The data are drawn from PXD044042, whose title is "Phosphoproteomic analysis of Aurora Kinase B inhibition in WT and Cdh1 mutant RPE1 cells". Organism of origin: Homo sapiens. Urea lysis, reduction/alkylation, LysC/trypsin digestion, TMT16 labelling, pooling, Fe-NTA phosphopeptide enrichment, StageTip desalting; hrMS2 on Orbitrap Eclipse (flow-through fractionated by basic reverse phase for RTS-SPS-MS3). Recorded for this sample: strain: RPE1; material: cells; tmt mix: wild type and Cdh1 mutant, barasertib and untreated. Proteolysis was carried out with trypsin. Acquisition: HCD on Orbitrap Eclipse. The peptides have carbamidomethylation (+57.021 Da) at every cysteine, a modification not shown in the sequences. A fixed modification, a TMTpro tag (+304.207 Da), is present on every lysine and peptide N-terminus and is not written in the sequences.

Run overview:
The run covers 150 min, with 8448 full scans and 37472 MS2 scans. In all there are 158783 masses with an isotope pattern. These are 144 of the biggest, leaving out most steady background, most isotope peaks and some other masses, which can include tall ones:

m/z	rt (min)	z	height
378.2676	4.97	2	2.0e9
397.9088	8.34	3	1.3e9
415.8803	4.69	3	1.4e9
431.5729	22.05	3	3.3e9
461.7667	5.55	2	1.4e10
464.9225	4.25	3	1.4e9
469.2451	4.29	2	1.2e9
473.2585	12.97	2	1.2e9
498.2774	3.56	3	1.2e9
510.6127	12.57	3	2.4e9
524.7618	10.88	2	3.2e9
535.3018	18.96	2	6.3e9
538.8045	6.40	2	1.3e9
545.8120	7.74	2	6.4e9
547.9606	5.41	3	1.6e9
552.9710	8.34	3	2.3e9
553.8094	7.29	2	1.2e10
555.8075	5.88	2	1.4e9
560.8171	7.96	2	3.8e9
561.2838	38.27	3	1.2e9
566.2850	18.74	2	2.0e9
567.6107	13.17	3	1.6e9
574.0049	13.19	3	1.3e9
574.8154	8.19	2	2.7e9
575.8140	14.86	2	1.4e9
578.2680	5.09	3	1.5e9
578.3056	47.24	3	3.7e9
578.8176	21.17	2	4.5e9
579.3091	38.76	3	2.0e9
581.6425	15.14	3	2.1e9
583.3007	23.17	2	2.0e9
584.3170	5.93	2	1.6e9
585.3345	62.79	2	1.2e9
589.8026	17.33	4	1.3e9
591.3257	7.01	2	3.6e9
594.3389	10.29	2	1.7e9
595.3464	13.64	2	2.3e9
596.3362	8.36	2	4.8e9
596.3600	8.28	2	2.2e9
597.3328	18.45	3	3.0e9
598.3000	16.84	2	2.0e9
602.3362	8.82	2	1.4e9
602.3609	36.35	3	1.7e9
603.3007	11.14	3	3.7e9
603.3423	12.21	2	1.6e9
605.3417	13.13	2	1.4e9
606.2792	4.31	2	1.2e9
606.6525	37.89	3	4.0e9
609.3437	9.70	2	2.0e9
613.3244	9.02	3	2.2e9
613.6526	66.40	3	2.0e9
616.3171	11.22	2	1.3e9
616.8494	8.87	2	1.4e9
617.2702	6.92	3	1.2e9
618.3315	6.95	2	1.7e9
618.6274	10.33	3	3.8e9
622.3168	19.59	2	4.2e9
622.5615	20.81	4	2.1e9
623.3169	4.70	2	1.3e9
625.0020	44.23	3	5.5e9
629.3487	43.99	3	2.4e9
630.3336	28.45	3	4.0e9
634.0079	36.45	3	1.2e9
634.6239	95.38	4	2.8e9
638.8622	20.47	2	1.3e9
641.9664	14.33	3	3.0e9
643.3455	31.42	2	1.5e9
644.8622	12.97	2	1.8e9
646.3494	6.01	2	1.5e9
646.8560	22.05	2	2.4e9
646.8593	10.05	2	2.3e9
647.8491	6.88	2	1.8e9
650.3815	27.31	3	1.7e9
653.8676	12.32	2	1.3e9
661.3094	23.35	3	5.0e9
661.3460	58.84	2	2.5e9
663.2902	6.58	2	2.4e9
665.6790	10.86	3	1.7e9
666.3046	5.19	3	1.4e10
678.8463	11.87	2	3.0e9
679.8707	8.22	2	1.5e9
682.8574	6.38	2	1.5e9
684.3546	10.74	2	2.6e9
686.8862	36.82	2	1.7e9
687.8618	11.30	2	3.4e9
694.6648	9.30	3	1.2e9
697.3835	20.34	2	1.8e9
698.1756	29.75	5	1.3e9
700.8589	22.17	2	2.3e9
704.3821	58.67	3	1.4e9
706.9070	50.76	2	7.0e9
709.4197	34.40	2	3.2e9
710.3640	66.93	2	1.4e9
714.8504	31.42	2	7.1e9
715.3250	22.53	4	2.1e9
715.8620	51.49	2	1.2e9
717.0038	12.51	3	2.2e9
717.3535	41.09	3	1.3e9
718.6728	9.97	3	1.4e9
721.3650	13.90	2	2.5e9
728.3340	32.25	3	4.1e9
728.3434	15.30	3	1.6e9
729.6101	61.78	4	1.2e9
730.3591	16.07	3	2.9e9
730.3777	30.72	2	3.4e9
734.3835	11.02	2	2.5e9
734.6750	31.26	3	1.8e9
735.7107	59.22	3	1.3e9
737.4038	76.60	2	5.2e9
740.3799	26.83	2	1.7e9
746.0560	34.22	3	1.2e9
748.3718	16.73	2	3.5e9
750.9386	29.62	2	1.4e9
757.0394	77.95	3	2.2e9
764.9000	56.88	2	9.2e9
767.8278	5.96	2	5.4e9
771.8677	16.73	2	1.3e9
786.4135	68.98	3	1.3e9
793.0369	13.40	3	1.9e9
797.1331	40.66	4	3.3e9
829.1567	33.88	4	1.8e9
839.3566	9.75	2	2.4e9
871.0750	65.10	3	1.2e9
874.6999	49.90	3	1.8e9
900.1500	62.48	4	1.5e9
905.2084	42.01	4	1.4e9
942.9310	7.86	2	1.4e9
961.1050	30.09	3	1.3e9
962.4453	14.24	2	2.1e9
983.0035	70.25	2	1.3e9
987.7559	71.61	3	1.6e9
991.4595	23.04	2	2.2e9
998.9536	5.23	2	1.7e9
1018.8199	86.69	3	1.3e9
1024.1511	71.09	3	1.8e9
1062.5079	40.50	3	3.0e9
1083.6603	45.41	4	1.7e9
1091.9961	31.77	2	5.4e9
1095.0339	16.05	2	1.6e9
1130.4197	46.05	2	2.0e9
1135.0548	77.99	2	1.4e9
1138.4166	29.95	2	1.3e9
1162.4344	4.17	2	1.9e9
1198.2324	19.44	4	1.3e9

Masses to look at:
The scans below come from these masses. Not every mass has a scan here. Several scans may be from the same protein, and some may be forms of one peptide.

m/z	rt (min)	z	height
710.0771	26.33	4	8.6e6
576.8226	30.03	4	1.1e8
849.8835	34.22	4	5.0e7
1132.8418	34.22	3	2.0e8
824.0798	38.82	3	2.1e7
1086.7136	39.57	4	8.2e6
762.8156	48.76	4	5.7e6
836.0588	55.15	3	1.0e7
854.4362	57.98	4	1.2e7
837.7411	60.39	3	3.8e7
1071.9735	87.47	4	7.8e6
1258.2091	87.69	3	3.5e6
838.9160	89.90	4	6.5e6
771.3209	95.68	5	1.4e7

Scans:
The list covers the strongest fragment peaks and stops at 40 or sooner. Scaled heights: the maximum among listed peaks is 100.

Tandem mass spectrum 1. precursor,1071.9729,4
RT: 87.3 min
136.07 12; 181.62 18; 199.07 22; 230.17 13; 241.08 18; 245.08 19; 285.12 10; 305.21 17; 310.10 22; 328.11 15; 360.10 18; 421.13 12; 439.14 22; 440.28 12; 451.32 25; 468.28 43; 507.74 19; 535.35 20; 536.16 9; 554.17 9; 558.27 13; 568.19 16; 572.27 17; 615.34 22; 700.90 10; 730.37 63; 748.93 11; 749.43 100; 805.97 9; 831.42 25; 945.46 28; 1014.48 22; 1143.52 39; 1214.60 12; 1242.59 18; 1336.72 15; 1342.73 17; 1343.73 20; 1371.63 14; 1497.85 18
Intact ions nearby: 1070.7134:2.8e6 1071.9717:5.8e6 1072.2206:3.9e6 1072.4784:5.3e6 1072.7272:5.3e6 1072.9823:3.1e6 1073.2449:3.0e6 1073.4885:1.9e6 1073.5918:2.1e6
First choice: YFDTNS[+79.9663]EVEEES[+79.9663]EEDEDYIPSEDWKK - moderate; else YFDTNS[+79.9663]EVEEESEEDEDY[+79.9663]IPSEDWKK - very weak
These differ only in where the modification sits.
Protein: Mesoderm induction early response protein 1 (MIER1, Q8N108)
Annotated peaks under the best match: 749.43 is y7++ | 730.37 is b3 | 468.28 is b1 | 1143.52 is b7-H3PO4 | 945.46 is b5 | 451.32 is y1 | 831.42 is b4 | 1014.48 is b6-H3PO4 | 615.34 is b2 | 535.35 is y3++ | 245.08 is internal ED | 1242.59 is b8-H3PO4 | 1497.85 is y7 | 360.10 is internal DED | 305.21 is intact tag | 1371.63 is b9-H3PO4 | 440.28 is a1 | 136.07 is imm(Y) | 700.90 is y6++ | 805.97 is y8++

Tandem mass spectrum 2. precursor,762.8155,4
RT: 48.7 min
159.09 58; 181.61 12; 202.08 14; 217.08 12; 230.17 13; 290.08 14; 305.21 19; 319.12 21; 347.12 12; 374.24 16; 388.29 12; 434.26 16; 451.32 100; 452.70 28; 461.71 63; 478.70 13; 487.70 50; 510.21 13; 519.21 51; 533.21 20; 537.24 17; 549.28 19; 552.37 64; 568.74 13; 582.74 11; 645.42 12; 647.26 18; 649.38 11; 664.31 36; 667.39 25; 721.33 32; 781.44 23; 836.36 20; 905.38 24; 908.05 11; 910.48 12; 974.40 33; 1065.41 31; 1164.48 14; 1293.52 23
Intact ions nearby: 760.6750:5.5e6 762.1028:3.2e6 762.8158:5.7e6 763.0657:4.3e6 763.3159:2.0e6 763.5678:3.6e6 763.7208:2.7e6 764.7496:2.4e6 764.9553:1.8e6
First choice: EDDGDS[+79.9663]CVECWANSEENDTK - very strong
Protein: Gametogenetin-binding protein 2 (GGNBP2, Q9H3C7)
Annotated peaks: 451.32 is y1 | 552.37 is y2 | 159.09 is imm(W) | 664.31 is b3 | 721.33 is b4 | 1065.41 is b7-H3PO4 | 667.39 is y3 | 905.38 is b6-H3PO4 | 781.44 is y4 | 1293.52 is b9-H3PO4 | 319.12 is internal CW-CO | 836.36 is b5 | 305.21 is intact tag | 549.28 is b2 | 434.26 is b1 | 202.08 is internal NS | 290.08 is internal EC | 347.12 is internal CW | 217.08 is internal SE | 910.48 is y5 | 649.38 is y3-H2O

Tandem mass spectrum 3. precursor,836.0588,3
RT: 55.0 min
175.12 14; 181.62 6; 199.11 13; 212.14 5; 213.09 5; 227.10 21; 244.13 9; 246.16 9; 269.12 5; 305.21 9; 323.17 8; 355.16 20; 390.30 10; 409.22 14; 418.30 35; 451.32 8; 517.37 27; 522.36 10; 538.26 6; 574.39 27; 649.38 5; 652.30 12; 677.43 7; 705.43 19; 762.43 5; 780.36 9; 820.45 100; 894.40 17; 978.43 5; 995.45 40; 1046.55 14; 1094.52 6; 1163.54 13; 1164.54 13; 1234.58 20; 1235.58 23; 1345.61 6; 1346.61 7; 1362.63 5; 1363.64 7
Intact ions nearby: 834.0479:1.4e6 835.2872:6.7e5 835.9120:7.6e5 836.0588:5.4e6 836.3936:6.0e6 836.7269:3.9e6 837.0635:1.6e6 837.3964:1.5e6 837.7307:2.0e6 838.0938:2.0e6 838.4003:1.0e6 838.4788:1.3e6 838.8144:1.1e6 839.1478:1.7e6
First choice: LVGMDPEQAS[+79.9663]VTNQNEYAR - very strong
Protein: Palmitoyltransferase ZDHHC20 (ZDHHC20, Q5W0Z9)
Annotated peaks: 820.45 is b5 | 995.45 is y8 | 418.30 is b1 | 517.37 is b2 | 574.39 is b3 | 1235.58 is y11-H3PO4 iso1 | 227.10 is internal PE | 355.16 is internal PEQ | 1234.58 is y11-H3PO4 | 705.43 is b4 | 894.40 is y7 | 1046.55 is b7 | 175.12 is y1 | 409.22 is y3 | 199.11 is internal PE-CO | 1164.54 is y10-H3PO4 iso1 | 1163.54 is y10-H3PO4 | 652.30 is y5 | 390.30 is a1 | 780.36 is y6 | 246.16 is y2 | 305.21 is intact tag | 677.43 is a4 | 1363.64 is y12-H3PO4 iso1 | 1094.52 is y9 | 538.26 is y4 | 1362.63 is y12-H3PO4 | 213.09 is internal DP | 978.43 is y8-NH3

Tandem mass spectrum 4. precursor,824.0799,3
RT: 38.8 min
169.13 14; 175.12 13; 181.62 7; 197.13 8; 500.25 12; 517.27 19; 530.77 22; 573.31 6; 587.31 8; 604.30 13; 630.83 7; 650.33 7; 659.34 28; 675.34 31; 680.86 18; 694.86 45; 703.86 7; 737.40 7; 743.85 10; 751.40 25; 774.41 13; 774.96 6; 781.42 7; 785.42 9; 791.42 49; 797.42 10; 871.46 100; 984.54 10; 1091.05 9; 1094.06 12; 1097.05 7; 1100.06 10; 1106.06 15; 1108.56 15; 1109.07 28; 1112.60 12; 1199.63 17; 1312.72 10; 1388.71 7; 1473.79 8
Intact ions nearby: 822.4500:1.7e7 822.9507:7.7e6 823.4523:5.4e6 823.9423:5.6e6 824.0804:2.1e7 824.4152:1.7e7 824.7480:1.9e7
First choice: S[+79.9663]SRGQEEISGALPVASPASSR - moderate; else SS[+79.9663]RGQEEISGALPVASPASSR - very weak
These differ only in where the modification sits.
Protein: Methionine synthase reductase (MTRR, Q9UBK8)
Annotated peaks under the best match: 871.46 is y9 | 791.42 is prec-H3PO4+++ | 694.86 is b11-H3PO4++ | 675.34 is y7 | 659.34 is b10-H3PO4++ | 751.40 is b12-H3PO4++ | 530.77 is b7-H3PO4++ | 517.27 is y5 | 1199.63 is y13 | 169.13 is internal PV-CO | 774.41 is y8 | 604.30 is y6 | 175.12 is y1 | 1112.60 is y12 | 500.25 is y5-NH3 | 743.85 is b11++ | 984.54 is y10 | 1312.72 is y14 | 587.31 is b8-H3PO4++ | 197.13 is internal PV | 630.83 is b9-H3PO4++ | 1388.71 is b11-H3PO4

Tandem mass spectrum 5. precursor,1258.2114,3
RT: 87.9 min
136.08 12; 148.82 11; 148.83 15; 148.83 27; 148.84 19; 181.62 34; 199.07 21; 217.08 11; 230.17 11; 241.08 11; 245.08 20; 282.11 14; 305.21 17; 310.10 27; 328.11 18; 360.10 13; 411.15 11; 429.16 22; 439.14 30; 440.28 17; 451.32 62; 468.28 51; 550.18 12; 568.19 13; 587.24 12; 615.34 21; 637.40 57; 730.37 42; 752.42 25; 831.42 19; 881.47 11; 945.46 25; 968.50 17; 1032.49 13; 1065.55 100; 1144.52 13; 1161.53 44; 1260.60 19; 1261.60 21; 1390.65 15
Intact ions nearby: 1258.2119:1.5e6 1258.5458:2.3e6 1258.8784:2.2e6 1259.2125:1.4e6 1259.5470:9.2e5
First choice: YFDTNSEVEEES[+79.9663]EEDEDYIPSEDWK - moderate; else YFDTNSEVEEESEEDEDY[+79.9663]IPSEDWK - very weak
These differ only in where the modification sits.
Protein: Mesoderm induction early response protein 1 (MIER1, Q8N108)
Annotated peaks under the best match: 1065.55 is y6 | 451.32 is y1 | 637.40 is y2 | 468.28 is b1 | 1161.53 is b7 | 730.37 is b3 | 752.42 is y3 | 945.46 is b5 | 429.16 is internal PSED | 615.34 is b2 | 199.07 is internal DT-H2O | 1261.60 is b8 iso1 | 245.08 is internal ED | 1260.60 is b8 | 831.42 is b4 | 440.28 is a1 | 968.50 is y5 | 305.21 is intact tag | 1032.49 is b6 | 360.10 is internal DED | 136.08 is imm(Y) | 217.08 is internal DT | 881.47 is y4

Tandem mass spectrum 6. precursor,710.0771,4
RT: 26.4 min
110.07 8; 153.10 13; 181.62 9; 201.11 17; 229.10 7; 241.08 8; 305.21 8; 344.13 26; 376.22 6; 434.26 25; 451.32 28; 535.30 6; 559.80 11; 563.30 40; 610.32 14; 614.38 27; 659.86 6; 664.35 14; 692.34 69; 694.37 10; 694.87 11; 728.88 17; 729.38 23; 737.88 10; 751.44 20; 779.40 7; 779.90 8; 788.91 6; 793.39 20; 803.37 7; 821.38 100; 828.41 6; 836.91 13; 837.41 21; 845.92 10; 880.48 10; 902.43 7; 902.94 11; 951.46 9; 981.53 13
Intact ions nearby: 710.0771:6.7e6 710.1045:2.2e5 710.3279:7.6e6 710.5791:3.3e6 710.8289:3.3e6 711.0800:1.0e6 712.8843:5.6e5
First choice: EEEEPMDTSS[+79.9663]VTHTEHYK - strong; else EEEEPMDTS[+79.9663]SVTHTEHYK - very weak
These differ only in where the modification sits.
Protein: Heterogeneous nuclear ribonucleoprotein R (HNRNPR, O43390)
Annotated peaks under the best match: 821.38 is b4 | 692.34 is b3 | 563.30 is b2 | 451.32 is y1 | 614.38 is y2 | 344.13 is internal PMD | 434.26 is b1 | 751.44 is y3 | 793.39 is a4 | 201.11 is internal PM-CO | 610.32 is y7++ | 664.35 is a3 | 981.53 is y5 | 694.87 is y9-H3PO4++ iso1 | 559.80 is y6++ | 694.37 is y9-H3PO4++ | 737.88 is y10-H3PO4++ | 880.48 is y4 | 845.92 is y12-H3PO4++ | 110.07 is imm(H) | 305.21 is intact tag | 229.10 is internal PM | 803.37 is b4-H2O | 376.22 is y3++ | 659.86 is y8++ | 535.30 is a2

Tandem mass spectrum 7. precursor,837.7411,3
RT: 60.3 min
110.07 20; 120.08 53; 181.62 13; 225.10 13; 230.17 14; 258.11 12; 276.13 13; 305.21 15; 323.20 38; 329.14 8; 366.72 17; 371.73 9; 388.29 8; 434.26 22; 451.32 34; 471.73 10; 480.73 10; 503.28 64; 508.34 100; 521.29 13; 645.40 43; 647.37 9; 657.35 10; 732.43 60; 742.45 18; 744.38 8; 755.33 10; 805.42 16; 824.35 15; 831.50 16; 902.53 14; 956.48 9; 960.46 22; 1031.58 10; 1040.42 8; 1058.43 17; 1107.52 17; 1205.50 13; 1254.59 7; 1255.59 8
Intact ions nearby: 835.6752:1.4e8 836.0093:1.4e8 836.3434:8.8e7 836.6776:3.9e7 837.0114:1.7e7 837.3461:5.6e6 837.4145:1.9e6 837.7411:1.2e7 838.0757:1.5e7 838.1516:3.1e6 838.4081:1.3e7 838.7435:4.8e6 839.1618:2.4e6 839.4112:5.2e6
First choice: ES[+79.9663]PGSSEFFQEAVSHGK - very strong
Protein: Mesoderm induction early response protein 1 (MIER1, Q8N108)
Annotated peaks: 508.34 is y2 | 503.28 is b2-H3PO4 | 732.43 is y4 | 120.08 is imm(F) | 645.40 is y3 | 323.20 is y3++ | 451.32 is y1 | 434.26 is b1 | 960.46 is b7-H3PO4 | 110.07 is imm(H) | 366.72 is y4++ | 1107.52 is b8-H3PO4 | 1058.43 is b7 | 831.50 is y5 | 824.35 is b5-H2O | 305.21 is intact tag | 902.53 is y6 | 276.13 is internal FQ | 1205.50 is b8 | 225.10 is internal SH | 258.11 is internal QE | 1031.58 is y7 | 755.33 is b4 | 657.35 is b4-H3PO4 | 1040.42 is b7-H2O | 1255.59 is b9-H3PO4 iso1 | 329.14 is internal QEA | 744.38 is b5-H3PO4 | 1254.59 is b9-H3PO4

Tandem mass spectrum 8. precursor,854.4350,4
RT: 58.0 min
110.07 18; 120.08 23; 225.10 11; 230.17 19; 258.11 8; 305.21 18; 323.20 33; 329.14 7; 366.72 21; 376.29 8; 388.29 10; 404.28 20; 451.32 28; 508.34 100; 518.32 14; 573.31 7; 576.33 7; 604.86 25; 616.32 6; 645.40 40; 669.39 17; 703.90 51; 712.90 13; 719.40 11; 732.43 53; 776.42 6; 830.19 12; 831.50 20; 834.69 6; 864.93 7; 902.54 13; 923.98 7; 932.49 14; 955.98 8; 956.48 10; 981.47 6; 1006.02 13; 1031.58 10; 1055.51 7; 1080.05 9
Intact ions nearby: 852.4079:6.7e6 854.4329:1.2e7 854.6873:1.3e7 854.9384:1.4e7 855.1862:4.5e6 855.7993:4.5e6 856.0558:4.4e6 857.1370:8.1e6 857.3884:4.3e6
Compared with scan 7, the neutral mass is about 903.51 Da heavier. Recurring here: scan 7's y2, y3, y3++, y4, y4++, y5, y6 and y7.
First choice: VNSNGKES[+79.9663]PGSSEFFQEAVSHGK - strong
Protein: Mesoderm induction early response protein 1 (MIER1, Q8N108)
Annotated peaks: 508.34 is y2 | 732.43 is y4 | 703.90 is b8-H3PO4++ | 645.40 is y3 | 323.20 is y3++ | 451.32 is y1 | 604.86 is b6++ | 120.08 is imm(F) | 366.72 is y4++ | 404.28 is b1 | 831.50 is y5 | 110.07 is imm(H) | 305.21 is intact tag | 669.39 is b7++ | 932.49 is b13-H3PO4++ | 518.32 is b2 | 902.54 is y6 | 1006.02 is b14-H3PO4++ | 719.40 is b4 | 225.10 is internal SH | 956.48 is y15++ iso1 | 1031.58 is y7 | 258.11 is internal QE | 955.98 is y15++ | 376.29 is a1 | 329.14 is internal QEA | 776.42 is b5 | 981.47 is b13++

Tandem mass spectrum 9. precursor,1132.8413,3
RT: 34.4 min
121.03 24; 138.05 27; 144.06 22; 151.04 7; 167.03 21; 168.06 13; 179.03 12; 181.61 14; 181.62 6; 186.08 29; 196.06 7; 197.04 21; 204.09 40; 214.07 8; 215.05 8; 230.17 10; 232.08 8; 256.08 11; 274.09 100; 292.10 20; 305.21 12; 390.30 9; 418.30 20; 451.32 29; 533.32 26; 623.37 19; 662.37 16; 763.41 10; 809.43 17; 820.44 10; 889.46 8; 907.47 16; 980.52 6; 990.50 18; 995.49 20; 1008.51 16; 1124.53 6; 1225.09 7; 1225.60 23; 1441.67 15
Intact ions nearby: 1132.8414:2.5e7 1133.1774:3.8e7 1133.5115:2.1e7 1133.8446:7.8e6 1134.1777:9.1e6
First choice: IDETGSTPGYEGEGEGDK plus O-linked sugar of composition HexNAc1Hex1NeuAc2 (+947.323 Da), site not determined - strong
Protein: Neuropilin-1 (NRP1, O14786)
Annotated peaks: 274.09 is ox NeuAc-H2O | 204.09 is ox HexNAc | 186.08 is ox HexNAc-H2O | 451.32 is y1 | 138.05 is ox HexNAc fragment | 533.32 is b2 | 144.06 is ox HexNAc fragment | 292.10 is ox NeuAc | 995.49 is y7 | 418.30 is b1 | 623.37 is y3 | 990.50 is b7-H2O | 809.43 is y5 | 1008.51 is b7 | 907.47 is b6 | 662.37 is b3 | 1441.67 is y11 | 168.06 is ox HexNAc-2H2O | 305.21 is intact tag | 820.44 is b5 | 763.41 is b4 | 390.30 is a1 | 889.46 is b6-H2O | 1225.09 is Y0++ | 1124.53 is y8 | 980.52 is a7

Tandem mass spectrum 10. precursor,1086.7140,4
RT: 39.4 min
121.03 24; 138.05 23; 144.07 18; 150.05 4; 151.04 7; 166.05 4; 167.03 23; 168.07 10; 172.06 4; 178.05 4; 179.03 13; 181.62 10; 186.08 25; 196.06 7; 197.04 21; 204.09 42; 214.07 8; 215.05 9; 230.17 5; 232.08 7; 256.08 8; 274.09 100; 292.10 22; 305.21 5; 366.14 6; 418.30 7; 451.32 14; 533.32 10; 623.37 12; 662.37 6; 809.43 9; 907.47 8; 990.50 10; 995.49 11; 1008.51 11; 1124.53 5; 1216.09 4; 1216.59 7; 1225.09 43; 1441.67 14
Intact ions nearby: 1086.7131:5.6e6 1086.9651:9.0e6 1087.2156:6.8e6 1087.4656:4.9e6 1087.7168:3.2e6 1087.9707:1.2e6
First choice: IDETGSTPGYEGEGEGDK and O-linked sugar of composition HexNAc2Hex2NeuAc4 (+1894.646 Da), position not fixed by the fragments - strong
Protein: Neuropilin-1 (NRP1, O14786)
Annotated peaks: 274.09 is ox NeuAc-H2O | 1225.09 is Y0++ | 204.09 is ox HexNAc | 186.08 is ox HexNAc-H2O | 138.05 is ox HexNAc fragment | 292.10 is ox NeuAc | 144.07 is ox HexNAc fragment | 451.32 is y1 | 1441.67 is y11 | 623.37 is y3 | 1008.51 is b7 | 995.49 is y7 | 533.32 is b2 | 168.07 is ox HexNAc-2H2O | 990.50 is b7-H2O | 809.43 is y5 | 907.47 is b6 | 418.30 is b1 | 662.37 is b3 | 366.14 is ox HexHexNAc | 305.21 is intact tag | 1124.53 is y8

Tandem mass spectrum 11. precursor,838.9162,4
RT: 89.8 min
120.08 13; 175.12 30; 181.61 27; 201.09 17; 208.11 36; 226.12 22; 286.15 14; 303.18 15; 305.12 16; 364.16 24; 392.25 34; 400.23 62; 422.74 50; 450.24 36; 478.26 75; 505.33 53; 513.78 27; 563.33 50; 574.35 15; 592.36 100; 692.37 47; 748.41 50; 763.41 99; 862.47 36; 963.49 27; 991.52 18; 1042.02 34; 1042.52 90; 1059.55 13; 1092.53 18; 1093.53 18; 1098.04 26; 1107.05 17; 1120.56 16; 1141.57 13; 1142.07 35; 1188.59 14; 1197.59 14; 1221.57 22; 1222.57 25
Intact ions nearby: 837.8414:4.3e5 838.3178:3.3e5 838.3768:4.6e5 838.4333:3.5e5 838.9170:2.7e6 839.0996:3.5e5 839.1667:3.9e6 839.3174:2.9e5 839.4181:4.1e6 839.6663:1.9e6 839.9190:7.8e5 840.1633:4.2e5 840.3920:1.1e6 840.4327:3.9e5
First choice: SLSSS[+79.9663]PQAQPPRPAELSDEEVAELFQR - moderate; else SLSS[+79.9663]SPQAQPPRPAELSDEEVAELFQR - very weak
These differ only in where the modification sits.
Protein: GRIP1-associated protein 1 (GRIPAP1, Q4V328)
Annotated peaks under the best match: 592.36 is b3 | 763.41 is y6 | 505.33 is b2 | 748.41 is b5-H3PO4 | 563.33 is y4 | 692.37 is y5 | 862.47 is y7 | 450.24 is y3 | 1142.07 is y20++ iso1 | 1042.02 is y18++ | 392.25 is b1 | 175.12 is y1 | 226.12 is internal PQ | 991.52 is y8 | 201.09 is internal AE | 1120.56 is y9 | 574.35 is b3-H2O | 303.18 is y2 | 286.15 is y2-NH3 | 120.08 is imm(F) | 1141.57 is y20++

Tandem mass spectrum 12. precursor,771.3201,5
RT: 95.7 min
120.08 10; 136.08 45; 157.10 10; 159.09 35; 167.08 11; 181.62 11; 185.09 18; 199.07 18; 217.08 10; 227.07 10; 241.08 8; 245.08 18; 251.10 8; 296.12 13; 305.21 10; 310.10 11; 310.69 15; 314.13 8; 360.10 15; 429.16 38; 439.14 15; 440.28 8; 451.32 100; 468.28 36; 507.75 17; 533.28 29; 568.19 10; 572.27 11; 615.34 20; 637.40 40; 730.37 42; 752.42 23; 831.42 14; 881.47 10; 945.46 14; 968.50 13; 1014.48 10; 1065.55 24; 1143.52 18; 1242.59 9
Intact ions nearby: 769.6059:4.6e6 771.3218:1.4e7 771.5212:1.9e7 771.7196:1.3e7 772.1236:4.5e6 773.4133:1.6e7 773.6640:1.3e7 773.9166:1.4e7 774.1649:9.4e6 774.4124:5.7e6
First choice: YFDTNS[+79.9663]EVEEES[+79.9663]EEDEDYIPSEDWK - moderate; else YFDTNS[+79.9663]EVEEESEEDEDY[+79.9663]IPSEDWK - very weak
These differ only in where the modification sits.
Protein: Mesoderm induction early response protein 1 (MIER1, Q8N108)
Annotated peaks under the best match: 451.32 is y1 | 136.08 is imm(Y) | 730.37 is b3 | 637.40 is y2 | 429.16 is internal PSED | 468.28 is b1 | 159.09 is imm(W) | 533.28 is y6++ | 1065.55 is y6 | 752.42 is y3 | 615.34 is b2 | 199.07 is internal DT-H2O | 245.08 is internal ED | 1143.52 is b7-H3PO4 | 185.09 is internal PS | 360.10 is internal DED | 310.69 is y2-NH3++ | 831.42 is b4 | 945.46 is b5 | 968.50 is y5 | 296.12 is internal PSE-H2O | 167.08 is internal PS-H2O | 157.10 is internal PS-CO | 881.47 is y4 | 1014.48 is b6-H3PO4 | 120.08 is imm(F) | 305.21 is intact tag | 227.07 is internal ED-H2O | 217.08 is internal DT | 1242.59 is b8-H3PO4 | 314.13 is internal PSE | 440.28 is a1

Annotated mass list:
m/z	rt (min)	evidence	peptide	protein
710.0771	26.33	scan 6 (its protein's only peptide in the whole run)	EEEEPMDTSS[+79.9663]VTHTEHYK (site uncertain)	HNRNPR (rests on one peptide)
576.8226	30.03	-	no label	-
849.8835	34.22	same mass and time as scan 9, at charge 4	IDETGSTPGYEGEGEGDK and O-linked sugar of composition HexNAc1Hex1NeuAc2 (+947.323 Da), position not fixed by the fragments	NRP1
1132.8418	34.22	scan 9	IDETGSTPGYEGEGEGDK plus O-linked sugar of composition HexNAc1Hex1NeuAc2 (+947.323 Da), site not determined	NRP1
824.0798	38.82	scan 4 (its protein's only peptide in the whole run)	S[+79.9663]SRGQEEISGALPVASPASSR (site uncertain)	MTRR (rests on one peptide)
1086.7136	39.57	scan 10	IDETGSTPGYEGEGEGDK plus O-linked sugar of composition HexNAc2Hex2NeuAc4 (+1894.646 Da), site not determined	NRP1
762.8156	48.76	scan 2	EDDGDS[+79.9663]CVECWANSEENDTK	GGNBP2
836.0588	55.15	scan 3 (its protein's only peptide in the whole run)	LVGMDPEQAS[+79.9663]VTNQNEYAR	ZDHHC20 (rests on one peptide)
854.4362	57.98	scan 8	VNSNGKES[+79.9663]PGSSEFFQEAVSHGK	MIER1
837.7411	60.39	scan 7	ES[+79.9663]PGSSEFFQEAVSHGK	MIER1
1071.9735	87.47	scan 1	YFDTNS[+79.9663]EVEEES[+79.9663]EEDEDYIPSEDWKK (site uncertain)	MIER1
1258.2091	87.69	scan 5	YFDTNSEVEEES[+79.9663]EEDEDYIPSEDWK (site uncertain)	MIER1
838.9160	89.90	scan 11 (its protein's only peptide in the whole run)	SLSSS[+79.9663]PQAQPPRPAELSDEEVAELFQR (site uncertain)	GRIPAP1 (rests on one peptide)
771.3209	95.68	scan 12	YFDTNS[+79.9663]EVEEES[+79.9663]EEDEDYIPSEDWK (site uncertain)	MIER1

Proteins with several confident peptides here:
- Scans 1, 5, 7, 8 and 12: 4 peptides of Mesoderm induction early response protein 1 (MIER1, Q8N108). These scans cover residues 155-180 and 481-503 of its 512 residues.